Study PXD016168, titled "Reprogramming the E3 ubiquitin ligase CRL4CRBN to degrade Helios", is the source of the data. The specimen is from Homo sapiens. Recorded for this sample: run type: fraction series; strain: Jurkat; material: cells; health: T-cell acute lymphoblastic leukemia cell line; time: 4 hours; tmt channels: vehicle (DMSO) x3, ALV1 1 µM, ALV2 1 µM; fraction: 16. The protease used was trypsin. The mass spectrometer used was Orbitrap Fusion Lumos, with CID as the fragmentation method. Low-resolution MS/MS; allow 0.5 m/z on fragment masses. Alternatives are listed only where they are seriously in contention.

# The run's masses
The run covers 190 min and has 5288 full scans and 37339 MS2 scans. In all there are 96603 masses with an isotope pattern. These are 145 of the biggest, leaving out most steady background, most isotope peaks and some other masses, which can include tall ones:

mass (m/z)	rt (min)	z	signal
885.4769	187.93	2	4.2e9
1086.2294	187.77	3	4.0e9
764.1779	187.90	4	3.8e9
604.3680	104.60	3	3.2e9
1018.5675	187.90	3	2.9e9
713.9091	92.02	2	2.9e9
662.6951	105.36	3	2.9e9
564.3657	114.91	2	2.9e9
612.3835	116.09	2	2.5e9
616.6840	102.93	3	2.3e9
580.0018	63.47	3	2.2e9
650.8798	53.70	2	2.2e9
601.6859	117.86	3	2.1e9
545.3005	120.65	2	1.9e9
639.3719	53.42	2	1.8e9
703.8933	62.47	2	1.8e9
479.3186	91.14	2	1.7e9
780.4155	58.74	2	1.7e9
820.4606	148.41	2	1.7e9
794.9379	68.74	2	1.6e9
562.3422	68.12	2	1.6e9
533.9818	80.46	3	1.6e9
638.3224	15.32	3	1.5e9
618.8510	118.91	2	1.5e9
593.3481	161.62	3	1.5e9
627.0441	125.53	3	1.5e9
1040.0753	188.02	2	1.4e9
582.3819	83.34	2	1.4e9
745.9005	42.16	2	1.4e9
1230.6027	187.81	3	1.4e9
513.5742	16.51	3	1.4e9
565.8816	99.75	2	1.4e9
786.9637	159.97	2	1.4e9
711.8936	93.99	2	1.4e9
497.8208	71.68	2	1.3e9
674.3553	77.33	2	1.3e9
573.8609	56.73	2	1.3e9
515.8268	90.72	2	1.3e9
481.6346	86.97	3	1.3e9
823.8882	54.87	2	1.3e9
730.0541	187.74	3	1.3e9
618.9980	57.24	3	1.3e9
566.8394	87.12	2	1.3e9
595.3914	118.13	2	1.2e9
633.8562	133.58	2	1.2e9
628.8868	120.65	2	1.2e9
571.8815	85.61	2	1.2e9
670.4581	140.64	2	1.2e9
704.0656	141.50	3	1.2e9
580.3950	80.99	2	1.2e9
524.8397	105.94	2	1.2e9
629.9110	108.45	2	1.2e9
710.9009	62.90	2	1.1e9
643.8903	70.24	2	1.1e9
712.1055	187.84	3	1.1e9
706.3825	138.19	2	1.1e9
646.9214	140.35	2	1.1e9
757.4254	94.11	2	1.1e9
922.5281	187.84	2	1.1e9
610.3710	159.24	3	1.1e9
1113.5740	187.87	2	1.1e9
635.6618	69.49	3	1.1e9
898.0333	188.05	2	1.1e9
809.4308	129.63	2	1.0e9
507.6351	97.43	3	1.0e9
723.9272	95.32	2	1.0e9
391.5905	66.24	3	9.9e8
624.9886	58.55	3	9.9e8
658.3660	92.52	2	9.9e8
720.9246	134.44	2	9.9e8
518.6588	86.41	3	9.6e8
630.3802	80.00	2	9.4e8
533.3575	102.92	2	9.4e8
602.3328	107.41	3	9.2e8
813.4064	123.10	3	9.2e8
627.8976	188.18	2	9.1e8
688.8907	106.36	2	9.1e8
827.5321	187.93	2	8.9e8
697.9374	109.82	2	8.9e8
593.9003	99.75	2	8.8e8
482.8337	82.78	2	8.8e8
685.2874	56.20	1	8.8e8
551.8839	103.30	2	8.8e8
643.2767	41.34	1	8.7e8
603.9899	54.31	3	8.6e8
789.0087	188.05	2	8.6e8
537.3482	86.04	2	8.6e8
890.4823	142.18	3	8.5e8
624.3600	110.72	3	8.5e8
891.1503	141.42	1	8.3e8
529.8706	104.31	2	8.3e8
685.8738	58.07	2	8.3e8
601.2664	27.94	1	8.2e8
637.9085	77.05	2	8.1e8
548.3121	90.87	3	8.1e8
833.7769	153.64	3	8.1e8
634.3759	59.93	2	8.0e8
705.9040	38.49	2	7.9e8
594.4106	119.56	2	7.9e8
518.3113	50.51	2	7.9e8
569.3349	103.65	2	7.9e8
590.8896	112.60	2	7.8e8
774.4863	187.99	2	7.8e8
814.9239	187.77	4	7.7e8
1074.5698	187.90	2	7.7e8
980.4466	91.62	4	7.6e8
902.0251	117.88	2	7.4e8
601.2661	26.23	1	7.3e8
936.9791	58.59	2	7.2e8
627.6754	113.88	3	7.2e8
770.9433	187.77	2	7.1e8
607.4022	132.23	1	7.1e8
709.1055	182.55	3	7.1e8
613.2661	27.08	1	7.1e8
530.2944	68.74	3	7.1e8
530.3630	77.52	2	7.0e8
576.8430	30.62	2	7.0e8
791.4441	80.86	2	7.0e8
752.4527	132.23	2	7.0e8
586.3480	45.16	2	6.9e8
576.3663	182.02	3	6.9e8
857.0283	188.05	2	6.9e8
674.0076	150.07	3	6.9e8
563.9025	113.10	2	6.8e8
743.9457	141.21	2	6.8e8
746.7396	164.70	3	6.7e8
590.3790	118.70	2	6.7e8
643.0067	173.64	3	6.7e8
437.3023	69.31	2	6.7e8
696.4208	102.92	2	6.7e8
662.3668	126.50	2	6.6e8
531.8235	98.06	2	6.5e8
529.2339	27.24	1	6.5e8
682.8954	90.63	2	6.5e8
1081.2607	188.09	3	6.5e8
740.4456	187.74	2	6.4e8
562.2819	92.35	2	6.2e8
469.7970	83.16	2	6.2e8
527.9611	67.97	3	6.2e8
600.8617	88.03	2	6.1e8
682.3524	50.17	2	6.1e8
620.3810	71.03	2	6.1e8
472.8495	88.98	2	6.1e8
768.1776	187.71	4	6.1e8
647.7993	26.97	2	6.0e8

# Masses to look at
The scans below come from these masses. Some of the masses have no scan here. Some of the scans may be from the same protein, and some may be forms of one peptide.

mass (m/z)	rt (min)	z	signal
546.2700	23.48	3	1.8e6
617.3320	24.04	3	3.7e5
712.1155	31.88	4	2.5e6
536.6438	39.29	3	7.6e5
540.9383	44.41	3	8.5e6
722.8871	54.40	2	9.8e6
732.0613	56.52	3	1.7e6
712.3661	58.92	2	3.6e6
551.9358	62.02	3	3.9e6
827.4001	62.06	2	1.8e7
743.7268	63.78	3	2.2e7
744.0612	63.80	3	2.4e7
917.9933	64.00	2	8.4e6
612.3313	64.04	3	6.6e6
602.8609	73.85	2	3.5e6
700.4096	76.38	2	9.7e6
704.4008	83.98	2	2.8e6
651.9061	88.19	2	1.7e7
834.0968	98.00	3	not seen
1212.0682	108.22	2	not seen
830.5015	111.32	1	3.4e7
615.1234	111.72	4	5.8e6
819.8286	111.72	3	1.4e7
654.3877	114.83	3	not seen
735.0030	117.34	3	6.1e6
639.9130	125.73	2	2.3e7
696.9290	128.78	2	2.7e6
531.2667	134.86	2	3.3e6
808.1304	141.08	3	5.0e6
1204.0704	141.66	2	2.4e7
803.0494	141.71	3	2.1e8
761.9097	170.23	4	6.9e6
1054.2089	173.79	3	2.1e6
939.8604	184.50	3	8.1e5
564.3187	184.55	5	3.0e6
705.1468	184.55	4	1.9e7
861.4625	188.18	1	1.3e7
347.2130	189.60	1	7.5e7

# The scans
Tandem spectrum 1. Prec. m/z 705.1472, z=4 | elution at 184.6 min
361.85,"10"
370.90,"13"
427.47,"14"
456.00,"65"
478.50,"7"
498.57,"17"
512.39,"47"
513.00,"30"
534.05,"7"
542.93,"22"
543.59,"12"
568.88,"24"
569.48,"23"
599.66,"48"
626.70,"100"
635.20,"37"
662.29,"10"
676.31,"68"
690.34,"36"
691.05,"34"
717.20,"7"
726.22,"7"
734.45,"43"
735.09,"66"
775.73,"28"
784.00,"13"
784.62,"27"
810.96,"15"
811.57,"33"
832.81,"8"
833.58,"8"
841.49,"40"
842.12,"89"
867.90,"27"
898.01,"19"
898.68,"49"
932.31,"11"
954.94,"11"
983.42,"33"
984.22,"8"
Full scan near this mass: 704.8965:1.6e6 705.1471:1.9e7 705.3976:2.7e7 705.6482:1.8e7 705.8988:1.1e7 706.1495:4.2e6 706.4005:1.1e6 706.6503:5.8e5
Interpreted peaks: y6^2+ = 478.50, y7^2+ +E = 542.93, y11^2+ = 734.45, y12^2+ +V = 784.00, y13^2+ +D = 841.49, y14^2+ +L = 898.01, y15^2+ +L = 954.94, y16^2+ +G = 983.42, y18^3+ +AL = 717.20, b5^2+ = 370.90, b6^2+ +L = 427.47, b7^2+ +G = 456.00, b8^2+ +L = 512.39, b9^2+ +L = 568.88, b10^2+ +D = 626.70, b11^2+ +V = 676.31, b13^2+ +AQ = 775.73, b14^2+ +A = 810.96, b15^2+ +L = 867.90, b16^2+ +E = 932.31
Call: [+229.1629]-NHTSALGLLDVAQALEQNHSLK[+229.1629]
Posterior probability: 99%
From: Capping protein, Arp2/3 and myosin-I linker protein 2 (CARMIL2, Q6F5E8)

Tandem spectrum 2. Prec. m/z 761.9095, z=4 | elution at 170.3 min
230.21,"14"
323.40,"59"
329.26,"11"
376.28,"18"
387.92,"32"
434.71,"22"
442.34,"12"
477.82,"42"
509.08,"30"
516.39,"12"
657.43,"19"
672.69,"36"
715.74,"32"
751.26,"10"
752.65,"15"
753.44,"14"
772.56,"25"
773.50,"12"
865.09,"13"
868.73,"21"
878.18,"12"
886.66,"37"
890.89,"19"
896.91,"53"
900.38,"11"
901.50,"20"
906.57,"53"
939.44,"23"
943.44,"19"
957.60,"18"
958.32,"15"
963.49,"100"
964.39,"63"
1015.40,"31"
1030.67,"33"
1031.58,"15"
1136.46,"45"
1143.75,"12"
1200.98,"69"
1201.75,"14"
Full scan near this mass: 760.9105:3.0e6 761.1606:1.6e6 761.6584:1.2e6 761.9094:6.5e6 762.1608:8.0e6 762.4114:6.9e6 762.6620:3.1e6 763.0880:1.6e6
Interpreted peaks: y1 +K[+229.1629] = 376.28, y3^2+ +LR = 323.40, y4^2+ +E = 387.92, y6^2+ +LE = 509.08, y14^3+ = 672.69, y15^3+ +E = 715.74, y19^3+ = 868.73, y20^3+ +L = 906.57, b1 +[+229.1629]-V = 329.26, b2 +L = 442.34, b4 +NT = 657.43, b5 +D = 772.56, b6 +E = 901.50, b7 +E = 1030.67, b8 +L = 1143.75, b15^2+ = 1015.40, b17^2+ +LE = 1136.46, b18^2+ +E = 1200.98, b7 isotope = 1031.58
Call: [+229.1629]-VLNTDEELINEDERELEELRK[+229.1629]
Posterior probability: 99%
From: Zinc finger CCCH domain-containing protein 6 (ZC3H6, P61129)

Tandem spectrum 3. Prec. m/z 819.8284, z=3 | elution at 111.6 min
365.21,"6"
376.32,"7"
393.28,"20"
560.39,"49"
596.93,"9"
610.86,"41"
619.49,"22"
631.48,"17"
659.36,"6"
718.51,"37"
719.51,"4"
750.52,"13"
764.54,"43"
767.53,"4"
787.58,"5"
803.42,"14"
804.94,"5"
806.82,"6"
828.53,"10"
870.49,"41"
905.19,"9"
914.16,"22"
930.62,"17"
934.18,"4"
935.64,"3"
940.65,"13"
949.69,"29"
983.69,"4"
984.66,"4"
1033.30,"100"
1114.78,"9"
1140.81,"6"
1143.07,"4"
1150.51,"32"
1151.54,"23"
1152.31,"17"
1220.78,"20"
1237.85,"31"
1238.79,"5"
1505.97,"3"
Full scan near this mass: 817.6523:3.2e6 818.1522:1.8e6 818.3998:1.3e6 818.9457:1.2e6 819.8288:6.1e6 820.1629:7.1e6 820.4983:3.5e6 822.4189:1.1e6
Interpreted peaks: y1 +K[+229.1629] = 376.32, y3 +PS = 560.39, y4 +A = 631.48, y5 +S = 718.51, y7 +LV = 930.62, y9 +PL = 1140.81, y10 +P = 1237.85, y10^2+ = 619.49, y14^2+ = 934.18, y15^2+ +T = 984.66, y16^2+ +P = 1033.30, b1 +[+229.1629]-Y = 393.28, b7 = 1220.78, b7^2+ = 610.86, b8^2+ +P = 659.36, b10^2+ +PL = 764.54, b13^2+ +LVS = 914.16, b14^2+ +A = 949.69, b13-18^2+ = 905.19, b14-18^2+ = 940.65, a1 = 365.21, b12^2+ or y13^2+ = 870.49, y10 isotope = 1238.79
Call: [+229.1629]-YPTQSGK[+229.1629]PPLLVSAPSK[+229.1629]
Posterior probability: 99%
From: ATP-dependent RNA helicase DDX24 (DDX24, Q9GZR7)

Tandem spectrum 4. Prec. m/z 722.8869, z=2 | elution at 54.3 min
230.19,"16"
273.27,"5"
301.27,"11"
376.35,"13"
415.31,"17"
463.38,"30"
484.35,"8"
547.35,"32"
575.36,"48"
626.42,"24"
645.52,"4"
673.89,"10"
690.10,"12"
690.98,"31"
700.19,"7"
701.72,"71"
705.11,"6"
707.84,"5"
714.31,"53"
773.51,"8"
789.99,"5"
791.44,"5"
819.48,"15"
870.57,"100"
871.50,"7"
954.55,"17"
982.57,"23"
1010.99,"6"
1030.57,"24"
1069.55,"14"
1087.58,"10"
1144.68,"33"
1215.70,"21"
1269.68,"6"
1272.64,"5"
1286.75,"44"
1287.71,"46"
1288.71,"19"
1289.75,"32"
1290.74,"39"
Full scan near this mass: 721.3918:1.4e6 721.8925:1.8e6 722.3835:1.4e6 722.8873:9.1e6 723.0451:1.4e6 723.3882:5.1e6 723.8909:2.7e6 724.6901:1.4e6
Interpreted peaks: y1 +K[+229.1629] = 376.35, y2 +S = 463.38, y3 +Y = 626.42, y4 +F = 773.51, y5 +P = 870.57, y6 +C[+57.0215] = 1030.57, y7 +N = 1144.68, b1 +[+229.1629]-A = 301.27, b2 +N = 415.31, b3 +C[+57.0215] = 575.36, b5 +PF = 819.48, b6 +Y = 982.57, b7 +S = 1069.55, a1 = 273.27, a3 = 547.35, a5 = 791.44, a6 = 954.55, prec-18^2+ = 714.31, y5 isotope = 871.50
Call: [+229.1629]-ANC[+57.0215]PFYSK[+229.1629]
Posterior probability: 99%
From: U2 small nuclear ribonucleoprotein auxiliary factor 35 kDa subunit-related protein 1 (ZRSR2P1, Q15695) (or a close relative)

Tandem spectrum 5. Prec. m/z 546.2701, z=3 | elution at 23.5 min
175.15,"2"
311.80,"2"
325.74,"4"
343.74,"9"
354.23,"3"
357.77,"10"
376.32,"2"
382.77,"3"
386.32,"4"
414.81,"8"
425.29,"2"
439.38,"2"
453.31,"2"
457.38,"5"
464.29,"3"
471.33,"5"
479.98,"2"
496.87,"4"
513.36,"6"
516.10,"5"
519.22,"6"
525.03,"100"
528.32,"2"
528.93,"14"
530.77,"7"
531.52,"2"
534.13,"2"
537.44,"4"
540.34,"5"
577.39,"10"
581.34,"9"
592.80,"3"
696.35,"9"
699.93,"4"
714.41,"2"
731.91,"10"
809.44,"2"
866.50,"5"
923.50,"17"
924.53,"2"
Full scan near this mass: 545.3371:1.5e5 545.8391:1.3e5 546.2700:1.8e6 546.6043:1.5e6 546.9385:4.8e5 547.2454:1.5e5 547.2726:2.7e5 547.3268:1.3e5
Interpreted peaks: y1 +R = 175.15, y3 +YD = 453.31, y4 +Q = 581.34, y5 +D = 696.35, y6 +I = 809.44, y7 +G = 866.50, y8 +G = 923.50, y9^2+ +H = 530.77, b2 +[+229.1629]-M[+15.9949]S = 464.29, b3 +L = 577.39, b4 +H = 714.41, b4^2+ = 357.77, b6^2+ +GG = 414.81, b7^2+ +I = 471.33, b8^2+ +D = 528.93, b9^2+ +Q = 592.80, b11^2+ +YD = 731.91, prec-18^3+ = 540.34, y8 isotope = 924.53
Call: [+229.1629]-M[+15.9949]SLHGGIDQYDR
Posterior probability: 99%
From: Probable ATP-dependent RNA helicase DDX46 (DDX46, Q7L014)

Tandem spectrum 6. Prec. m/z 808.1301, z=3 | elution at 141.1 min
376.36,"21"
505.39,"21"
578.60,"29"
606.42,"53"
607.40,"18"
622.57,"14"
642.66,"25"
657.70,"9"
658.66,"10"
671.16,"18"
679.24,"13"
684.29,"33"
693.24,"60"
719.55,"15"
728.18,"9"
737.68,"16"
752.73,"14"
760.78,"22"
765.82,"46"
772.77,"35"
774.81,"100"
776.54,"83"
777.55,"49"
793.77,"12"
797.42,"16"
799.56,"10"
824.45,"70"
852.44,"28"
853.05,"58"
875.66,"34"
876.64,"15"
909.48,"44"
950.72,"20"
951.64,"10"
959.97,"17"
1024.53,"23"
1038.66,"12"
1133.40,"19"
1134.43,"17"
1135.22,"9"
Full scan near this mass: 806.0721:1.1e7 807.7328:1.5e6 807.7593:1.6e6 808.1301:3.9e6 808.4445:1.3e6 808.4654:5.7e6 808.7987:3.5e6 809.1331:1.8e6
Interpreted peaks: y1 +K[+229.1629] = 376.36, y2 +E = 505.39, y3 +T = 606.42, y4 +I = 719.55, y5 +G = 776.54, y6 +V = 875.66, y7 +Y = 1038.66, b8^2+ = 578.60, b9^2+ +Q = 642.66, b10^2+ +T = 693.24, b11^2+ +Y = 774.81, b12^2+ +V = 824.45, b13^2+ +G = 852.44, b14^2+ +I = 909.48, b15^2+ +T = 959.97, b16^2+ +E = 1024.53, b5-17 = 799.56, b15-18^2+ = 950.72, y3 isotope = 607.40, y5 isotope = 777.55, y6 isotope = 876.64
Call: [+229.1629]-SFRPVPLEQTYVGITEK[+229.1629]
Posterior probability: 99%
From: U5 small nuclear ribonucleoprotein 200 kDa helicase (SNRNP200, O75643)

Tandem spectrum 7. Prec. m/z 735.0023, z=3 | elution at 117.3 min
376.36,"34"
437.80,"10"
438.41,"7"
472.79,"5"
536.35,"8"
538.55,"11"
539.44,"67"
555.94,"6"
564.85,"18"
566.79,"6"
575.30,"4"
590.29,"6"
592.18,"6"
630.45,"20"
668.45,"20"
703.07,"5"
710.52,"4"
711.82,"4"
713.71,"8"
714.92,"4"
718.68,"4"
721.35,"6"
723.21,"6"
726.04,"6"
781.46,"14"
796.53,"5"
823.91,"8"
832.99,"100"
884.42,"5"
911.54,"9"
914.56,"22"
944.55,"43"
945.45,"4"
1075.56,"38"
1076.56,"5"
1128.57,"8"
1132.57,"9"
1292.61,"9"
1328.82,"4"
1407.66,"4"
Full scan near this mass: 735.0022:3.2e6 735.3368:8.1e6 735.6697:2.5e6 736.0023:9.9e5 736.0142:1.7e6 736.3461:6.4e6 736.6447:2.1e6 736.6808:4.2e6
Interpreted peaks: y1 +K[+229.1629] = 376.36, y2 +Y = 539.44, y3 +E = 668.45, y4 +Q = 796.53, y5 +D = 911.54, y6^2+ +C[+57.0215] = 536.35, y7 +G = 1128.57, y7^2+ = 564.85, y8^2+ +M = 630.45, y9^2+ +Y = 711.82, b4 = 710.52, b5 +A = 781.46, b6 +Y = 944.55, b6^2+ = 472.79, b7 +M = 1075.56, b7^2+ = 538.55, b8 +G = 1132.57, b8^2+ = 566.79, b9 +C[+57.0215] = 1292.61, b10 +D = 1407.66, b12^2+ +QE = 832.99, y7-18^2+ = 555.94, y9-18^2+ = 703.07, b12-18^2+ = 823.91, b6 isotope = 945.45, b7 isotope = 1076.56
Call: [+229.1629]-FMSDAYMGC[+57.0215]DQEYK[+229.1629]
Posterior probability: 99%
From: U5 small nuclear ribonucleoprotein 200 kDa helicase (SNRNP200, O75643)

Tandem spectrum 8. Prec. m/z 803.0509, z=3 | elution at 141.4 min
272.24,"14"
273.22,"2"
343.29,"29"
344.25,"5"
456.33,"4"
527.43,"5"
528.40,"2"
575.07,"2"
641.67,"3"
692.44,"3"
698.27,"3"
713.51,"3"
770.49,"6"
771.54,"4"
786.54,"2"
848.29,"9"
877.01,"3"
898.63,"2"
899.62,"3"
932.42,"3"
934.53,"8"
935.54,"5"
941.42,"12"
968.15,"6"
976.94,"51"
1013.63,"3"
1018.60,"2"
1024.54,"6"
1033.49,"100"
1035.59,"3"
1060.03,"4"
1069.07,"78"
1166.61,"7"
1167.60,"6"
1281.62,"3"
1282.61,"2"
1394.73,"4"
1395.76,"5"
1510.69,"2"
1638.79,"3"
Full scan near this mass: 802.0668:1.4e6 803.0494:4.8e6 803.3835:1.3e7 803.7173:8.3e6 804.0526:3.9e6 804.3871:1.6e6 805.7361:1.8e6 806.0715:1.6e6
Interpreted peaks: y2 +PR = 272.24, y3 +A = 343.29, y4 +L = 456.33, y5 +A = 527.43, y7 +GE = 713.51, y8 +G = 770.49, y9 +Q = 898.63, y10 +D = 1013.63, b4 = 692.44, b6 +LE = 934.53, b7 +T = 1035.59, b8 +M = 1166.61, b9 +D = 1281.62, b10 +L = 1394.73, b13^2+ +DQG = 848.29, y5 isotope = 528.40, y8 isotope = 771.54, b6 isotope = 935.54, b8 isotope = 1167.60, b9 isotope = 1282.61
Call: [+229.1629]-MDTDLETMDLDQGGEALAPR
Posterior probability: 99%
From: U5 small nuclear ribonucleoprotein 200 kDa helicase (SNRNP200, O75643)

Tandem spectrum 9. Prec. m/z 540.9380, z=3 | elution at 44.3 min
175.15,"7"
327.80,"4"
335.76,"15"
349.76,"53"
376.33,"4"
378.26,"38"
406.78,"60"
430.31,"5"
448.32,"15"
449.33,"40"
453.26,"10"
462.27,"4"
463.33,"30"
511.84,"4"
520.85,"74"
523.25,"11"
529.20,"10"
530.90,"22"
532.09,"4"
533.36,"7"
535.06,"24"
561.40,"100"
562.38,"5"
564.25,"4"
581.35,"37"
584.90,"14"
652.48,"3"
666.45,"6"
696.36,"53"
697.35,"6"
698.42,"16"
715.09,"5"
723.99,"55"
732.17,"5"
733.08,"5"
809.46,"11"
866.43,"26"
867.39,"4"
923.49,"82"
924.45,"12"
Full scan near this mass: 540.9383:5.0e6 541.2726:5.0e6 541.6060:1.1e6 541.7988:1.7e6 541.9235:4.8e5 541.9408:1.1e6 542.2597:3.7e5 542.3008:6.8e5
Against scan 5, the neutral mass is about 16.00 Da lighter. Recurring here: scan 5's y1, y3, y4, y5, y6, y7, y8 and y9^2+. Moved by the same mass, divided by the ion's charge: that scan's b2 to 448.32, b3 to 561.40, b4 to 698.42, b4^2+ to 349.76, b6^2+ to 406.78.
Interpreted peaks: y1 +R = 175.15, y3 +YD = 453.26, y4 +Q = 581.35, y5 +D = 696.36, y6 +I = 809.46, y7 +G = 866.43, y8 +G = 923.49, y8^2+ = 462.27, y9^2+ +H = 530.90, b2 +[+229.1629]-MS = 448.32, b3 +L = 561.40, b4 +H = 698.42, b4^2+ = 349.76, b5^2+ +G = 378.26, b6^2+ +G = 406.78, b7^2+ +I = 463.33, b8^2+ +D = 520.85, b9^2+ +Q = 584.90, b10^2+ +Y = 666.45, b11^2+ +D = 723.99, y4-17 = 564.25, b2-18 = 430.31, b8-18^2+ = 511.84, b11-18^2+ = 715.09, a3 = 533.36, prec-18^3+ = 535.06, b3 isotope = 562.38, y5 isotope = 697.35, y7 isotope = 867.39, y8 isotope = 924.45
Call: [+229.1629]-MSLHGGIDQYDR
Posterior probability: 99%
From: Probable ATP-dependent RNA helicase DDX46 (DDX46, Q7L014)

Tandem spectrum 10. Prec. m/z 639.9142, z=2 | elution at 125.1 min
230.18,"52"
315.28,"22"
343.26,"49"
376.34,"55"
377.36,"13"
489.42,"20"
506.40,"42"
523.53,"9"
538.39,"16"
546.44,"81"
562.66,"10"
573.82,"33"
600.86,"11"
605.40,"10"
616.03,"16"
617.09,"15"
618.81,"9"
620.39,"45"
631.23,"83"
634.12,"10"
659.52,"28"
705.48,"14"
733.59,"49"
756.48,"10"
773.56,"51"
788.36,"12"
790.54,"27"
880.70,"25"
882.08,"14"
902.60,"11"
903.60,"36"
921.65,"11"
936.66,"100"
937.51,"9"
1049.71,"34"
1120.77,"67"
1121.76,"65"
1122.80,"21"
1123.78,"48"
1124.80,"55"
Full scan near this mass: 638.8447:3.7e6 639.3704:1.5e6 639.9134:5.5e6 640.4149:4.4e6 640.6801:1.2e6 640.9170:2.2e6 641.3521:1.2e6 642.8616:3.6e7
Interpreted peaks: y1 +K[+229.1629] = 376.34, y2 +L = 489.42, y3 +G = 546.44, y4 +L = 659.52, y5 +N = 773.56, y6 +Y = 936.66, b1 +[+229.1629]-L = 343.26, b2 +Y = 506.40, b3 +N = 620.39, b4 +L = 733.59, b5 +G = 790.54, b6 +L = 903.60, y5-17 = 756.48, a1 = 315.28, a4 = 705.48, prec-18^2+ = 631.23, y1 isotope = 377.36, y6 isotope = 937.51
Call: [+229.1629]-LYNLGLK[+229.1629]
Posterior probability: 99%
From: Trimethylguanosine synthase (TGS1, Q96RS0)

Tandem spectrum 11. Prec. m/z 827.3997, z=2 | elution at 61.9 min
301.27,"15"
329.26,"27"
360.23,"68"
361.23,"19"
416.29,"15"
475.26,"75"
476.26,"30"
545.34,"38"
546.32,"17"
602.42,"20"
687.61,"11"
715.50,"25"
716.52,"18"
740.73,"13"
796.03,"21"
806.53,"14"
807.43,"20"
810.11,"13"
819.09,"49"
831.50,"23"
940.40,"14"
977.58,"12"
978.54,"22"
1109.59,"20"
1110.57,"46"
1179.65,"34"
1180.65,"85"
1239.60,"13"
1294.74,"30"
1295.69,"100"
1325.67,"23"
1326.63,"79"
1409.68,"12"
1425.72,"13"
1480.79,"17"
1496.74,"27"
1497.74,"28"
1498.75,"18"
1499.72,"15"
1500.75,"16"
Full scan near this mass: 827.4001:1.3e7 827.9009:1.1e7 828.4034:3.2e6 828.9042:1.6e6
Interpreted peaks: y3 +NAR = 360.23, y4 +D = 475.26, y10 = 1109.59, y12 +SE = 1325.67, b1 +[+229.1629]-V = 329.26, b2 +S = 416.29, b3 +E = 545.34, b4 +G = 602.42, b5 +L = 715.50, b7 +DF = 977.58, b9 +SD = 1179.65, b10 +D = 1294.74, y7-17 = 807.43, a1 = 301.27, y3 isotope = 361.23, y4 isotope = 476.26, b3 isotope = 546.32
Call: [+229.1629]-VSEGLDFSDDNAR
Posterior probability: 99%
From: Fanconi anemia group J protein (BRIP1, Q9BX63)

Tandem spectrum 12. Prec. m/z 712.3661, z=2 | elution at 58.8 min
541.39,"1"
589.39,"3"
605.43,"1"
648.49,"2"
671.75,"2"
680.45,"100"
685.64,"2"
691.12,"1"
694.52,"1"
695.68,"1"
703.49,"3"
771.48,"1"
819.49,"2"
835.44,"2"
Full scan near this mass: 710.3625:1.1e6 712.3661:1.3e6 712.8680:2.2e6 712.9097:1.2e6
Interpreted peaks: y8 = 819.49, prec-18^2+ = 703.49
Call: [+229.1629]-M[+15.9949]IDMLAANSGR
Posterior probability: 35%
Lower-ranked matches: [+229.1629]-MIDM[+15.9949]LAANSGR, 25%; another sequence or form, 40%
From: Probable ATP-dependent RNA helicase DDX46 (DDX46, Q7L014), if the peptide is right

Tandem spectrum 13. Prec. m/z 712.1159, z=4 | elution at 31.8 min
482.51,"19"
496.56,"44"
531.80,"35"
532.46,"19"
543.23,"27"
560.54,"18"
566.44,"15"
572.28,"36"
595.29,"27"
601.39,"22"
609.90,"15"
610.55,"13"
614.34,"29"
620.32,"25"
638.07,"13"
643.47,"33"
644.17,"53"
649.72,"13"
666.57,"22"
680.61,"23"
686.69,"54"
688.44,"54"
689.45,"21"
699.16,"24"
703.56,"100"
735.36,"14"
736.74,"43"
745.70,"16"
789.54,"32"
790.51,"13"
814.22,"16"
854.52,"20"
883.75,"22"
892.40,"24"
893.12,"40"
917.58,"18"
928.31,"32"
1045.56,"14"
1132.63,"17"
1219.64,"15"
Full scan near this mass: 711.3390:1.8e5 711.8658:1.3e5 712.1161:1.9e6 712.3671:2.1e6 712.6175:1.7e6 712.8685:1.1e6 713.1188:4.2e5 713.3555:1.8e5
Interpreted peaks: y6 = 688.44, y7 +T = 789.54, y8 +Q = 917.58, y10 +GA = 1045.56, y11 +S = 1132.63, y12 +S = 1219.64, y19^2+ = 928.31, y22^3+ +PNH = 735.36, b5 = 643.47, b7 +PN = 854.52, b8^2+ +H = 496.56, b9^2+ +A = 531.80, b10^2+ +G = 560.54, b11^2+ +V = 609.90, b12^2+ +L = 666.57, b14^2+ +SA = 745.70, b15^2+ +H = 814.22, b16^3+ +S = 572.28, b18^3+ +SG = 620.32, b20^3+ +AQ = 686.69, y18-18^2+ = 883.75, b14-18^2+ = 736.74, y6 isotope = 689.45, y7 isotope = 790.51
Call: [+229.1629]-SAPASPNHAGVLSAHSSGAQTPESLSR
Posterior probability: 99%
From: Forkhead box protein K2 (FOXK2, Q01167)

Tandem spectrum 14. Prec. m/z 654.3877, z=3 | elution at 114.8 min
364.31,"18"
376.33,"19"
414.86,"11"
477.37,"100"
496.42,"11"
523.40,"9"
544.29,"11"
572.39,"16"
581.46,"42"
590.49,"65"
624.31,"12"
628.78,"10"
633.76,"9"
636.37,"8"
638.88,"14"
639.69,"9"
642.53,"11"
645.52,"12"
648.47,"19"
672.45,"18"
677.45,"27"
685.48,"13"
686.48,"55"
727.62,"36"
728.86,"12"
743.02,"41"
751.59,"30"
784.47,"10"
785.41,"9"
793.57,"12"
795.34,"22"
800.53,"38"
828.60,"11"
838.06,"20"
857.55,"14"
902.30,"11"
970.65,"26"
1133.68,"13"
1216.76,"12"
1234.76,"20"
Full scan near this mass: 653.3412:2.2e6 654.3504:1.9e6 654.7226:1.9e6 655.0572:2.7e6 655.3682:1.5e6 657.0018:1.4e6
Interpreted peaks: y1 +K[+229.1629] = 376.33, y2 +T = 477.37, y3 +I = 590.49, y4 +H = 727.62, y4^2+ = 364.31, y5 +T = 828.60, y5^2+ = 414.86, y6^2+ +Y = 496.42, y8^2+ +GI = 581.46, y9^2+ +N[+0.9840] = 638.88, b3 +[+229.1629]-QLT = 572.39, b4 +L = 685.48, b5 +N[+0.9840] = 800.53, b6 +G = 857.55, b7 +I = 970.65, b8 +Y = 1133.68, b9 +T = 1234.76, b10^2+ +H = 686.48, b11^2+ +I = 743.02, b9-18 = 1216.76, b10-18^2+ = 677.45, b12-18^2+ = 784.47, b12^2+ or y12-18^2+ = 793.57, prec-18^3+ = 648.47
Call: [+229.1629]-QLTLN[+0.9840]GIYTHITK[+229.1629]
Posterior probability: 99%
From: Forkhead box protein K2 (FOXK2, Q01167)

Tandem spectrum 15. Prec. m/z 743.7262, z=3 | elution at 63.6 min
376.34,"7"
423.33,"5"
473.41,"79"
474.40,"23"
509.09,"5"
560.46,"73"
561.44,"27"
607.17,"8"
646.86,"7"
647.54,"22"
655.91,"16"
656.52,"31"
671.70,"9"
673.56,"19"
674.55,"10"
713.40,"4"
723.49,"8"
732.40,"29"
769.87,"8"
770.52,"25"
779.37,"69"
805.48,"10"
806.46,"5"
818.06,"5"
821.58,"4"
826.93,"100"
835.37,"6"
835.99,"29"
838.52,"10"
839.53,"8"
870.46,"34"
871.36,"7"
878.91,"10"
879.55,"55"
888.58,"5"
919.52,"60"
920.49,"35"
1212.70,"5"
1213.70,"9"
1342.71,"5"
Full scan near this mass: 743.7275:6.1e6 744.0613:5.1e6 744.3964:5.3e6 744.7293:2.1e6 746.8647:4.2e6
Interpreted peaks: y1 +K[+229.1629] = 376.34, y2 +P = 473.41, y3 +S = 560.46, y4 +L = 673.56, y6 +NT = 888.58, y9 +PVE = 1213.70, y10^2+ +P = 655.91, y11^2+ +N = 713.40, b5 = 805.48, b6 +N = 919.52, b9 +PPV = 1212.70, b10^2+ +E = 671.70, b12^2+ +NT = 779.37, b13^2+ +L = 835.37, b14^2+ +S = 878.91, y10-18^2+ = 646.86, b12-18^2+ = 769.87, y2 isotope = 474.40, y3 isotope = 561.44, y4 isotope = 674.55, b5 isotope = 806.46, b6 isotope = 920.49
Call: [+229.1629]-DTETENPPVENTLSPK[+229.1629]
Posterior probability: 99%
From: Trimethylguanosine synthase (TGS1, Q96RS0)

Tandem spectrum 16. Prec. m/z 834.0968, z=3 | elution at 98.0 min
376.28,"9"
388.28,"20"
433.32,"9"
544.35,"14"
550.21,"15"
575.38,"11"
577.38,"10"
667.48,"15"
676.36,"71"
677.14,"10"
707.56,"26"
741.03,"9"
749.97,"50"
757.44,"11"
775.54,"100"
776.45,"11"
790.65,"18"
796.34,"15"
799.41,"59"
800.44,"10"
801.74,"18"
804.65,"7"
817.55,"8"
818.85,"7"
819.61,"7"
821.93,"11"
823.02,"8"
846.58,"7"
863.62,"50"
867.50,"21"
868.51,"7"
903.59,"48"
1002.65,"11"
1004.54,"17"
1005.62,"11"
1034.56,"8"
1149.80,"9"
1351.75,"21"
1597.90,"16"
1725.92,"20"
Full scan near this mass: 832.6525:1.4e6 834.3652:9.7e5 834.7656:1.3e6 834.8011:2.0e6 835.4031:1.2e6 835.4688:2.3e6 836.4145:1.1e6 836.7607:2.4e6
Interpreted peaks: y1 +K[+229.1629] = 376.28, y2 +G = 433.32, y4 +GS = 577.38, y6 +PT = 775.54, y6^2+ = 388.28, y7 +A = 846.58, y8 +G = 903.59, y9 +V = 1002.65, y10 +F = 1149.80, y10^2+ = 575.38, b3 +[+229.1629]-NTV = 544.35, b4 +Y = 707.56, b10 = 1351.75, b10^2+ = 676.36, b11^2+ +F = 749.97, b12 +V = 1597.90, b12^2+ = 799.41, b14 +GA = 1725.92, b14^2+ = 863.62, b18^2+ = 1034.56, y6-18 = 757.44, b5-17 = 804.65, b10-18^2+ = 667.48, b11-18^2+ = 741.03, b12-18^2+ = 790.65, b13-18^2+ = 818.85, y6 isotope = 776.45
Call: [+229.1629]-NTVYNSDDNVFVGAPTGSGK[+229.1629]
Posterior probability: 99%
From: U5 small nuclear ribonucleoprotein 200 kDa helicase (SNRNP200, O75643)

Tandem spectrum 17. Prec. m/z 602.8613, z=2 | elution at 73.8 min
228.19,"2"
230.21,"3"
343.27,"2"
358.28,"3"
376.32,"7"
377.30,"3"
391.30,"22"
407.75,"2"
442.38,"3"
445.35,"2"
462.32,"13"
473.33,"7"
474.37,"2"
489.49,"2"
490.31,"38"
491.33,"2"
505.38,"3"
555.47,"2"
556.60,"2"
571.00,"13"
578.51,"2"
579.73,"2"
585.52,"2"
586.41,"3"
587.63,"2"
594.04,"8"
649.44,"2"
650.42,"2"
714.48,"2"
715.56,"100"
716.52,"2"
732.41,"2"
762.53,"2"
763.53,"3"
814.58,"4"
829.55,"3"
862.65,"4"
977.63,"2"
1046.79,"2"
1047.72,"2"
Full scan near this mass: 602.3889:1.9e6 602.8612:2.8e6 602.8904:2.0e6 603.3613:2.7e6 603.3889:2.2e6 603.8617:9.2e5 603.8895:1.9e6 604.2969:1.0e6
Interpreted peaks: y1 +K[+229.1629] = 376.32, y2 +E = 505.38, y4 +PL = 715.56, y5 +V = 814.58, y6 +Y = 977.63, y6^2+ = 489.49, b2 +LN = 228.19, b3 +Y = 391.30, b4 +V = 490.31, b7 +PLE = 829.55, b4-17 = 473.33, a4 = 462.32, prec-18^2+ = 594.04, b4-17 isotope = 474.37, b4 isotope = 491.33, y4 isotope = 716.52
Call: LNYVPLEK[+229.1629]
Posterior probability: 99%
From: Probable ATP-dependent RNA helicase DDX46 (DDX46, Q7L014)

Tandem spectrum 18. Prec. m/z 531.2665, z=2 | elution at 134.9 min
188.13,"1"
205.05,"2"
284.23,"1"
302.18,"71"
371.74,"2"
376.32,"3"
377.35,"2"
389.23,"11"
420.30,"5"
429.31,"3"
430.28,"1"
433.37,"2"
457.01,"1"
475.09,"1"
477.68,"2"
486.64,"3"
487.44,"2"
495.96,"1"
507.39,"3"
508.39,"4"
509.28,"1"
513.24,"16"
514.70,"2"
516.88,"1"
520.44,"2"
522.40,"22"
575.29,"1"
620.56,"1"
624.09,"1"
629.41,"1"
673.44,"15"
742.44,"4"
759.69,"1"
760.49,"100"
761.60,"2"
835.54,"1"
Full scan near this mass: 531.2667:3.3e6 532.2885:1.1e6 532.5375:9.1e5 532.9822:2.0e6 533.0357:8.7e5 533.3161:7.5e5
Interpreted peaks: none
Call: no confident match

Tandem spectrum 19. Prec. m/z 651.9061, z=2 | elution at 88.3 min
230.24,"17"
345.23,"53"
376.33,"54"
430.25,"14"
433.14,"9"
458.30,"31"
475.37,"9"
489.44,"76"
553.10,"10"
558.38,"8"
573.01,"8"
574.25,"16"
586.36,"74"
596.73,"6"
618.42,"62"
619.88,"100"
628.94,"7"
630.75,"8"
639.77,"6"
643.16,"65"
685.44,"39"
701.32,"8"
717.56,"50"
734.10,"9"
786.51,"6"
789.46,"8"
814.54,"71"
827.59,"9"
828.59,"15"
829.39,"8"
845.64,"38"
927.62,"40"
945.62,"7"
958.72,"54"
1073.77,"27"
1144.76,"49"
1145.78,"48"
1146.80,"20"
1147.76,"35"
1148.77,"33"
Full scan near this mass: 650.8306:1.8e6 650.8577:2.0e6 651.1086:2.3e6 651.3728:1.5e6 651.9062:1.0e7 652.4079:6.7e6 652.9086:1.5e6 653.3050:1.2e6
Interpreted peaks: y1 +K[+229.1629] = 376.33, y2 +L = 489.44, y3 +E = 618.42, y4 +V = 717.56, y5 +Q = 845.64, y6 +L = 958.72, b1 +[+229.1629]-D = 345.23, b2 +L = 458.30, b3 +Q = 586.36, b4 +V = 685.44, b5 +E = 814.54, b6 +L = 927.62, y5-18 = 827.59, y5-17 = 828.59, a2 = 430.25, a3 = 558.38, a5 = 786.51, prec-18^2+ = 643.16, y5-17 isotope = 829.39
Call: [+229.1629]-DLQVELK[+229.1629]
Posterior probability: 99%
From: Fanconi anemia group J protein (BRIP1, Q9BX63)

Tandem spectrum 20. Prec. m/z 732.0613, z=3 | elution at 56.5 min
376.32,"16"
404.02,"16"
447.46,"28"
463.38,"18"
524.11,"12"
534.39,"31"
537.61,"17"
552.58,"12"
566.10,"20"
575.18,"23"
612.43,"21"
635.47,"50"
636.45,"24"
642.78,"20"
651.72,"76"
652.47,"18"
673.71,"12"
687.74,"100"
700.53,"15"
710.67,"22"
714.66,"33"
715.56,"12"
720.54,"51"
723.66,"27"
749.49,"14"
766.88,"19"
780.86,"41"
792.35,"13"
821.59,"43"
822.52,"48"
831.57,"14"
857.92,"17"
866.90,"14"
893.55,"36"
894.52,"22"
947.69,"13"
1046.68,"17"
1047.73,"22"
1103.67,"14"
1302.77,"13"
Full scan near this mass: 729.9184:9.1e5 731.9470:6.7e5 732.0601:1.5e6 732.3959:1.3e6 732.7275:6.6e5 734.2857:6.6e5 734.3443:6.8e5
Interpreted peaks: y1 +K[+229.1629] = 376.32, y2 +S = 463.38, y3 +A = 534.39, y4 +T = 635.47, y5 +W = 821.59, y8 +PGA = 1046.68, y8^2+ = 524.11, y9 +G = 1103.67, y9^2+ = 552.58, y13^2+ = 723.66, y14^2+ +H = 792.35, b4 = 612.43, b5 +H = 749.49, b6^2+ +G = 404.02, b7 +S = 893.55, b7^2+ = 447.46, b10^2+ +PTG = 575.18, b12 +PG = 1302.77, b13^2+ +A = 687.74, b14^2+ +W = 780.86, b16^2+ +TA = 866.90, y13-18^2+ = 714.66, b9-18^2+ = 537.61, b10-18^2+ = 566.10, y11^2+ or b12^2+ = 651.72, y4 isotope = 636.45, b7 isotope = 894.52
Call: [+229.1629]-DAPVHGSPTGPGAWTASK[+229.1629]
Posterior probability: 99%
From: Programmed cell death protein 2-like (PDCD2L, Q9BRP1)

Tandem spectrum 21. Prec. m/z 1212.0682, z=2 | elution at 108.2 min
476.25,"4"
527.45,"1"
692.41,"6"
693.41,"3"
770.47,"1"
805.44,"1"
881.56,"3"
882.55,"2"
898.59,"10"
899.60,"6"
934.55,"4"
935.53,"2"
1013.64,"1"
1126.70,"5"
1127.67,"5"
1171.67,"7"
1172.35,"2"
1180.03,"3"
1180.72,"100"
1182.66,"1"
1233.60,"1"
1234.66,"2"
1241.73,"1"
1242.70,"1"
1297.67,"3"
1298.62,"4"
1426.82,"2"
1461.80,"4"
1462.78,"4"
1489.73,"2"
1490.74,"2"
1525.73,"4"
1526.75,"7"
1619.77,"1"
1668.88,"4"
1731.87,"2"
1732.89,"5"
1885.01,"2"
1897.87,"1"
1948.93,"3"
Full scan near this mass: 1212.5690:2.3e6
Against scan 8, this peptide measures about 15.99 Da heavier. Shared peaks include scan 8's b4, b6, y5, y8, y9 and y10. Shifted by that mass: scan 8's b8 to 1182.66, b9 to 1297.67.
Interpreted peaks: y5 = 527.45, y8 +GGE = 770.47, y9 +Q = 898.59, y10 +D = 1013.64, y11 +L = 1126.70, y12 +D = 1241.73, b2 +[+229.1629]-MD = 476.25, b4 +TD = 692.41, b6 +LE = 934.55, b8 +TM[+15.9949] = 1182.66, b9 +D = 1297.67, b11 +LD = 1525.73, y9-17 = 881.56, b4 isotope = 693.41, y9-17 isotope = 882.55, y9 isotope = 899.60, b6 isotope = 935.53, y12 isotope = 1242.70
Call: [+229.1629]-MDTDLETM[+15.9949]DLDQGGEALAPR
Posterior probability: 99%
From: U5 small nuclear ribonucleoprotein 200 kDa helicase (SNRNP200, O75643)

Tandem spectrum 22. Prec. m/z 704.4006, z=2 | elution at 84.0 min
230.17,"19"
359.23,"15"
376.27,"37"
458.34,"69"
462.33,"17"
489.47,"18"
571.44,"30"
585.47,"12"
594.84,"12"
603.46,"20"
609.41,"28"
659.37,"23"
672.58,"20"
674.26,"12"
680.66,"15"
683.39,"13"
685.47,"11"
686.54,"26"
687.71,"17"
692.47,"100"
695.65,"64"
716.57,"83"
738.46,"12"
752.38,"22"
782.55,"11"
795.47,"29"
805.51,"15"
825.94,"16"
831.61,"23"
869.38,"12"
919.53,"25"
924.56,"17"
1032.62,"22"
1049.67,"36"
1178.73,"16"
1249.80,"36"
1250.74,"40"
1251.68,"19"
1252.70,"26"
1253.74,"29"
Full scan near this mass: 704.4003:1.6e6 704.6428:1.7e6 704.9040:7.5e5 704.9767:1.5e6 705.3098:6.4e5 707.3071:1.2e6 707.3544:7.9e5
Interpreted peaks: y1 +K[+229.1629] = 376.27, y2 +L = 489.47, y3 +N = 603.46, y4 +L = 716.57, y5 +D = 831.61, y7 +SM = 1049.67, b1 +[+229.1629]-E = 359.23, b4 +SMD = 692.47, b5 +L = 805.51, b6 +N = 919.53, b7 +L = 1032.62, y3-18 = 585.47, prec-18^2+ = 695.65
Call: [+229.1629]-ESMDLNLK[+229.1629]
Posterior probability: 99%
From: Fanconi anemia group J protein (BRIP1, Q9BX63)

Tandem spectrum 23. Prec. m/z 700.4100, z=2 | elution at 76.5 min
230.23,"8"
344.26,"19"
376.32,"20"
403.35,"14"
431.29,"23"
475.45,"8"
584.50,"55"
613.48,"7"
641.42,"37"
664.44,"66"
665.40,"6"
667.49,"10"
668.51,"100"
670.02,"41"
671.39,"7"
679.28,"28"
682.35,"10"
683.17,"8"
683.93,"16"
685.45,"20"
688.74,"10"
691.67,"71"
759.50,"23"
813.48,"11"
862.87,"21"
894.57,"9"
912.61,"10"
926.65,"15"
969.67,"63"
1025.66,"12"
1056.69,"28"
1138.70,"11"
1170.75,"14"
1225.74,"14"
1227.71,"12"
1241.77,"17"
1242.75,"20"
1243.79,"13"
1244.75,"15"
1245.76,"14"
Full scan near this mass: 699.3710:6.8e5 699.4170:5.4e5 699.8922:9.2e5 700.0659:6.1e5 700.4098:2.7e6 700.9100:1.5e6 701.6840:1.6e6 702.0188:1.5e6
Interpreted peaks: y7 = 759.50, y9 +PL = 969.67, y10 +S = 1056.69, b1 +[+229.1629]-N = 344.26, b2 +S = 431.29, b4 +PL = 641.42, b7 +PSS = 912.61, b8 +I = 1025.66, b9 +I = 1138.70, b10 +S = 1225.74, b7-18 = 894.57, a2 = 403.35, a4 = 613.48, prec-18^2+ = 691.67
Call: [+229.1629]-NSPLPSSIISR
Posterior probability: 99%
From: Fanconi anemia group J protein (BRIP1, Q9BX63)

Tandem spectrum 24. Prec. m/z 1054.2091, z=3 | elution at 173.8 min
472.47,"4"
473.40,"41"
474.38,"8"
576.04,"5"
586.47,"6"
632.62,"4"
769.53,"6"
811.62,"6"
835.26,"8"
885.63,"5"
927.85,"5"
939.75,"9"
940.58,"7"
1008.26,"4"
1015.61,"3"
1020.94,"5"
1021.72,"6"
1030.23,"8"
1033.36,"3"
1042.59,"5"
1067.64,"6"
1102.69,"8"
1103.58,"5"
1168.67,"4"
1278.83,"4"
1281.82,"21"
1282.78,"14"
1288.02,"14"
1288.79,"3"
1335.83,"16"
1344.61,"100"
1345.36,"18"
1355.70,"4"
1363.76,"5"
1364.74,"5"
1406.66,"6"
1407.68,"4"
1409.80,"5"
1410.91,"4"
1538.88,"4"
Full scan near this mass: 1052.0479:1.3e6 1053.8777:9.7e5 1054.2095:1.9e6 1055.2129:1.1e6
Interpreted peaks: y2 +PK[+229.1629] = 473.40, y3 +L = 586.47, y6 +GNQ = 885.63, y8 +GC[+57.0215] = 1102.69, y11 +GGF = 1363.76, y24^2+ = 1345.36, b2 +[+229.1629]-QN = 472.47, b5 +PAE = 769.53, b8 +GLQ = 1067.64, b9 +T = 1168.67, b10 +L = 1281.82, b12 +GA = 1409.80, b13 +Q[+0.9840] = 1538.88, b18^2+ = 1030.23, b24^2+ = 1344.61, y5-17 = 811.62, b24-18^2+ = 1335.83, b23^2+ or y23-18^2+ = 1288.02, y2 isotope = 474.38, y8 isotope = 1103.58, b10 isotope = 1282.78, y11 isotope = 1364.74, b12 isotope = 1410.91
Call: [+229.1629]-QNPAEGLQTLGAQ[+0.9840]MQGGFGC[+57.0215]GNQLPK[+229.1629]
Posterior probability: 45%
Lower-ranked matches: [+229.1629]-QNPAEGLQTLGAQMQGGFGC[+57.0215]GNQLPK[+229.1629] isolated at M+1, 30%; [+229.1629]-QNPAEGLQTLGAQMQ[+0.9840]GGFGC[+57.0215]GNQLPK[+229.1629], 10%
From: Histone-lysine N-methyltransferase 2C (KMT2C, Q8NEZ4)

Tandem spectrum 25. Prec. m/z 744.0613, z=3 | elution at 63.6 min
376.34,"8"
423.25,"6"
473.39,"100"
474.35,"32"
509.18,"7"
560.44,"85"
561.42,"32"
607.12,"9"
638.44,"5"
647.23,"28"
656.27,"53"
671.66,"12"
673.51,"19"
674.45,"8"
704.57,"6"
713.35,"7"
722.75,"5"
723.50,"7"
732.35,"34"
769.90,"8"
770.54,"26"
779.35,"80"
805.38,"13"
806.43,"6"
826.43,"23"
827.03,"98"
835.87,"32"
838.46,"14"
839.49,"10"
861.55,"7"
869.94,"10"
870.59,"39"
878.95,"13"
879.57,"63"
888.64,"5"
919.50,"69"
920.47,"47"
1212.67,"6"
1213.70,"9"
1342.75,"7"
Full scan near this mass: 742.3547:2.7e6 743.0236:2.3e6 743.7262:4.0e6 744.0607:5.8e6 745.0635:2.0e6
Interpreted peaks: y1 +K[+229.1629] = 376.34, y2 +P = 473.39, y3 +S = 560.44, y4 +L = 673.51, y6 +NT = 888.64, y9 +PVE = 1213.70, y10^2+ +P = 656.27, b5 = 805.38, b6 +N = 919.50, b9 +PPV = 1212.67, b9^2+ = 607.12, b10^2+ +E = 671.66, b12^2+ +NT = 779.35, b13^2+ +L = 835.87, b14^2+ +S = 878.95, b12-18^2+ = 769.90, b13-18^2+ = 826.43, b14-18^2+ = 869.94, y10-18^2+ or y10-17^2+ = 647.23, y2 isotope = 474.35, y3 isotope = 561.42, y4 isotope = 674.45, b5 isotope = 806.43, b6 isotope = 920.47
Call: [+229.1629]-DTETENPPVENTLSPK[+229.1629] isolated at M+1
Posterior probability: 95%
Lower-ranked matches: [+229.1629]-DTETEN[+0.9840]PPVENTLSPK[+229.1629], 5%
From: Trimethylguanosine synthase (TGS1, Q96RS0)

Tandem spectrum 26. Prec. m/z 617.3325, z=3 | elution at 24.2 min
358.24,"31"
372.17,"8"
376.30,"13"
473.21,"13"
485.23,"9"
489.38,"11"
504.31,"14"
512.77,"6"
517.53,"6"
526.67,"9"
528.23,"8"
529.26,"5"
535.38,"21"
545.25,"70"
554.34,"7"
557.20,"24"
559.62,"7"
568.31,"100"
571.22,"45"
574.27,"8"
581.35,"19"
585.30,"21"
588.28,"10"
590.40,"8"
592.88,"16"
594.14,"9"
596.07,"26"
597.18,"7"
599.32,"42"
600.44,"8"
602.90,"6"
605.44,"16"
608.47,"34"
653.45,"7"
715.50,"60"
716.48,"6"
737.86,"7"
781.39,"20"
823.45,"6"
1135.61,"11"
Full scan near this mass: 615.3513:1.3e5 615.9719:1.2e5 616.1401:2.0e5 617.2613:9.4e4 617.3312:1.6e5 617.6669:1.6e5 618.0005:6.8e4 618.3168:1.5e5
Interpreted peaks: y1 +K[+229.1629] = 376.30, y2 +L = 489.38, y4 +PE = 715.50, y7^2+ +PEQ = 535.38, y8^2+ +Q = 599.32, b4 = 653.45, b5 +Q = 781.39, b7^2+ +PE = 504.31, b8 +Q = 1135.61, b8^2+ = 568.31, b11^2+ +PEL = 737.86, y8-18^2+ = 590.40, y1-18 or y4^2+ = 358.24, y4 isotope = 716.48
Call: [+229.1629]-HNGDQPEQPELK[+229.1629]
Posterior probability: 99%
From: Forkhead box protein K2 (FOXK2, Q01167)

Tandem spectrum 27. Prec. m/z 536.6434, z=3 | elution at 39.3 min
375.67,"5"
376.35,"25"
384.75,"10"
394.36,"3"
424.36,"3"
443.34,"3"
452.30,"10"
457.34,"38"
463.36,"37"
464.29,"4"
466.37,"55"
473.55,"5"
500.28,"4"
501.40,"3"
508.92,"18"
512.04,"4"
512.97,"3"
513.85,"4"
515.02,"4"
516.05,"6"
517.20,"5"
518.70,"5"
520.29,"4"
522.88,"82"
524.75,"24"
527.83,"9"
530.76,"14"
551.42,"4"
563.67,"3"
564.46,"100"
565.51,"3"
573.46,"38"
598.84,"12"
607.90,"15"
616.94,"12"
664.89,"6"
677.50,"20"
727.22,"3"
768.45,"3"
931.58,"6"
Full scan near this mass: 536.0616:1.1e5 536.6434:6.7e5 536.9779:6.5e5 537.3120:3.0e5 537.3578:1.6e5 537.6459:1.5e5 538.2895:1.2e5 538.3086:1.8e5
Interpreted peaks: y1 +K[+229.1629] = 376.35, y2 +S = 463.36, y3 +T = 564.46, y4 +I = 677.50, b2 +[+229.1629]-GH = 424.36, b6 = 768.45, b6^2+ = 384.75, b7 +Y = 931.58, b7^2+ = 466.37, b8^2+ +I = 522.88, b9^2+ +T = 573.46, b10^2+ +S = 616.94, b7-18^2+ = 457.34, b8-18^2+ = 513.85, b10-18^2+ = 607.90, prec-18^3+ = 530.76, y3 isotope = 565.51
Call: [+229.1629]-GHISGSYITSK[+229.1629]
Posterior probability: 99%
From: Zinc finger CCCH domain-containing protein 6 (ZC3H6, P61129)

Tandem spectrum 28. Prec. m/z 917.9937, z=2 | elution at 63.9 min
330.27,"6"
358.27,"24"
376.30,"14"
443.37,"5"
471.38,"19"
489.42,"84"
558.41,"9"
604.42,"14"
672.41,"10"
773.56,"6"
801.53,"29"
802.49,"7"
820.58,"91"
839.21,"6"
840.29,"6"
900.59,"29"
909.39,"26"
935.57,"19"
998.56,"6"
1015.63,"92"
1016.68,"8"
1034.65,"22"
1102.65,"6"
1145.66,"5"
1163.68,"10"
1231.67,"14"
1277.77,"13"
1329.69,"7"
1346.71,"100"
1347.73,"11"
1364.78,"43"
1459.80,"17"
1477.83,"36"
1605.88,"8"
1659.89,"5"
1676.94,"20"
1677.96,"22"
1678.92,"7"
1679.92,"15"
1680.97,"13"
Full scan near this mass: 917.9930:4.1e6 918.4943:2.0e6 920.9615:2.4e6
Interpreted peaks: y1 +K[+229.1629] = 376.30, y2 +L = 489.42, y3 +D = 604.42, y5 +SE = 820.58, y6 +D = 935.57, y7 +V = 1034.65, y8 +E = 1163.68, y9 +N = 1277.77, y10 +S = 1364.78, y11 +I = 1477.83, b1 +[+229.1629]-Q = 358.27, b2 +I = 471.38, b3 +S = 558.41, b4 +N = 672.41, b5 +E = 801.53, b6 +V = 900.59, b7 +D = 1015.63, b8 +S = 1102.65, b9 +E = 1231.67, b10 +D = 1346.71, b11 +L = 1459.80, y8-18 = 1145.66, b7-17 = 998.56, b10-17 = 1329.69, a1 = 330.27, a2 = 443.37, a5 = 773.56, prec-18^2+ = 909.39, b7 isotope = 1016.68
Call: [+229.1629]-QISNEVDSEDLK[+229.1629]
Posterior probability: 99%
From: Histone-lysine N-methyltransferase 2C (KMT2C, Q8NEZ4)

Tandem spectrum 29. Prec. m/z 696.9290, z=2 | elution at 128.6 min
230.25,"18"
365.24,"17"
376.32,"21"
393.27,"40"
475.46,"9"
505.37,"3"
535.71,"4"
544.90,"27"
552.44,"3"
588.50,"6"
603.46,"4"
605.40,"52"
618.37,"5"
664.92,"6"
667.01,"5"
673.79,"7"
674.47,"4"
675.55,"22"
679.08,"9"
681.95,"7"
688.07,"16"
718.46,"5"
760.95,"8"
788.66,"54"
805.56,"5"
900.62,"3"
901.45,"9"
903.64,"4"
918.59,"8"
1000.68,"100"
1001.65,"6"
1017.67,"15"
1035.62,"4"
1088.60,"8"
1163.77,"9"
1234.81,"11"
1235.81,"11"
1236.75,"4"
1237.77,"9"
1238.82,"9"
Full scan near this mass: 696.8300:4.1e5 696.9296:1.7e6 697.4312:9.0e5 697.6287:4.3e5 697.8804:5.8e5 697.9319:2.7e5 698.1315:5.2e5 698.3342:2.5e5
Interpreted peaks: y1 +K[+229.1629] = 376.32, y2 +V = 475.46, y3 +L = 588.50, y4 +S = 675.55, y5 +L = 788.66, y6 +D = 903.64, y7 +P = 1000.68, b1 +[+229.1629]-Y = 393.27, b3 +PD = 605.40, b4 +L = 718.46, b5 +S = 805.56, b6 +L = 918.59, b7 +V = 1017.67, b6-18 = 900.62, a1 = 365.24, prec-18^2+ = 688.07, y7 isotope = 1001.65
Call: [+229.1629]-YPDLSLVK[+229.1629]
Posterior probability: 99%
From: Histone-lysine N-methyltransferase 2C (KMT2C, Q8NEZ4)

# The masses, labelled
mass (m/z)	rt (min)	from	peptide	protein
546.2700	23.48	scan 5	[+229.1629]-M[+15.9949]SLHGGIDQYDR	DDX46
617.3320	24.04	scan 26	[+229.1629]-HNGDQPEQPELK[+229.1629]	FOXK2
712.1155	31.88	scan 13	[+229.1629]-SAPASPNHAGVLSAHSSGAQTPESLSR	FOXK2
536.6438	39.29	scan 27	[+229.1629]-GHISGSYITSK[+229.1629]	ZC3H6
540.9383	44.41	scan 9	[+229.1629]-MSLHGGIDQYDR	DDX46
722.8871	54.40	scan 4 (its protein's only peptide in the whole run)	[+229.1629]-ANC[+57.0215]PFYSK[+229.1629]	ZRSR2P1 (or a close relative) (rests on one peptide)
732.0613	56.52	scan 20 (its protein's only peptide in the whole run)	[+229.1629]-DAPVHGSPTGPGAWTASK[+229.1629]	PDCD2L (rests on one peptide)
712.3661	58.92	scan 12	[+229.1629]-M[+15.9949]IDMLAANSGR (only a guess)	DDX46, if the peptide is right
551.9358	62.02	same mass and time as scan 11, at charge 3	[+229.1629]-VSEGLDFSDDNAR	BRIP1
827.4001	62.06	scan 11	[+229.1629]-VSEGLDFSDDNAR	BRIP1
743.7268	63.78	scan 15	[+229.1629]-DTETENPPVENTLSPK[+229.1629]	TGS1
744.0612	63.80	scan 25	[+229.1629]-DTETENPPVENTLSPK[+229.1629] isolated at M+1	TGS1
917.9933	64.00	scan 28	[+229.1629]-QISNEVDSEDLK[+229.1629]	KMT2C
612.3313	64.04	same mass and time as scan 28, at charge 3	[+229.1629]-QISNEVDSEDLK[+229.1629]	KMT2C
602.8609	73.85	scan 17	LNYVPLEK[+229.1629]	DDX46
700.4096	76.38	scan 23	[+229.1629]-NSPLPSSIISR	BRIP1
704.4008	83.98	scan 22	[+229.1629]-ESMDLNLK[+229.1629]	BRIP1
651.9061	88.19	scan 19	[+229.1629]-DLQVELK[+229.1629]	BRIP1
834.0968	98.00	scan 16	[+229.1629]-NTVYNSDDNVFVGAPTGSGK[+229.1629]	SNRNP200
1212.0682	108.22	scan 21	[+229.1629]-MDTDLETM[+15.9949]DLDQGGEALAPR	SNRNP200
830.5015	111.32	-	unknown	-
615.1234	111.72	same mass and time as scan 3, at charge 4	[+229.1629]-YPTQSGK[+229.1629]PPLLVSAPSK[+229.1629]	DDX24
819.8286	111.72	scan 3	[+229.1629]-YPTQSGK[+229.1629]PPLLVSAPSK[+229.1629]	DDX24
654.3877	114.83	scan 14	[+229.1629]-QLTLN[+0.9840]GIYTHITK[+229.1629]	FOXK2
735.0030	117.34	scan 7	[+229.1629]-FMSDAYMGC[+57.0215]DQEYK[+229.1629]	SNRNP200
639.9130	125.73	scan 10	[+229.1629]-LYNLGLK[+229.1629]	TGS1
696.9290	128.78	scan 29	[+229.1629]-YPDLSLVK[+229.1629]	KMT2C
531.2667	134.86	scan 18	unknown	-
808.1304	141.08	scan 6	[+229.1629]-SFRPVPLEQTYVGITEK[+229.1629]	SNRNP200
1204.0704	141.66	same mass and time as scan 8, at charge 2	[+229.1629]-MDTDLETMDLDQGGEALAPR	SNRNP200
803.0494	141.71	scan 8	[+229.1629]-MDTDLETMDLDQGGEALAPR	SNRNP200
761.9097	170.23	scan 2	[+229.1629]-VLNTDEELINEDERELEELRK[+229.1629]	ZC3H6
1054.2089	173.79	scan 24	[+229.1629]-QNPAEGLQTLGAQ[+0.9840]MQGGFGC[+57.0215]GNQLPK[+229.1629] (uncertain)	KMT2C
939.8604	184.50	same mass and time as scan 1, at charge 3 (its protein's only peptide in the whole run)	[+229.1629]-NHTSALGLLDVAQALEQNHSLK[+229.1629]	CARMIL2 (rests on one peptide)
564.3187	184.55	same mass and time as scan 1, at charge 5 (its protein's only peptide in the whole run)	[+229.1629]-NHTSALGLLDVAQALEQNHSLK[+229.1629]	CARMIL2 (rests on one peptide)
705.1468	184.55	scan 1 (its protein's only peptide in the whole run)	[+229.1629]-NHTSALGLLDVAQALEQNHSLK[+229.1629]	CARMIL2 (rests on one peptide)
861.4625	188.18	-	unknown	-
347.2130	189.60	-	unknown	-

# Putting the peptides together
- Scans 2 and 27: 2 peptides of Zinc finger CCCH domain-containing protein 6 (ZC3H6, P61129). These scans cover residues 114-124 and 363-383 of its 1189 residues.
- Scans 5, 9 and 17: 2 peptides of Probable ATP-dependent RNA helicase DDX46 (DDX46, Q7L014). These scans cover residues 647-658 and 908-915 of its 1031 residues. Scan 12 may belong here too.
- Scans 6, 7, 8, 16 and 21: 4 peptides of U5 small nuclear ribonucleoprotein 200 kDa helicase (SNRNP200, O75643). These scans cover residues 387-406, 679-695, 1337-1356 and 2108-2121 of its 2136 residues.
- Scans 10, 15 and 25: 2 peptides of Trimethylguanosine synthase (TGS1, Q96RS0). These scans cover residues 38-44 and 176-191 of its 853 residues.
- Scans 11, 19, 22 and 23: 4 peptides of Fanconi anemia group J protein (BRIP1, Q9BX63). These scans cover residues 379-386, 765-777, 791-797 and 955-965 of its 1249 residues.
- Scans 13, 14 and 26: 3 peptides of Forkhead box protein K2 (FOXK2, Q01167). These scans cover residues 278-290, 369-395 and 619-630 of its 660 residues.
- Scans 24, 28 and 29: 3 peptides of Histone-lysine N-methyltransferase 2C (KMT2C, Q8NEZ4). These scans cover residues 618-629, 3814-3839 and 4018-4025 of its 4911 residues.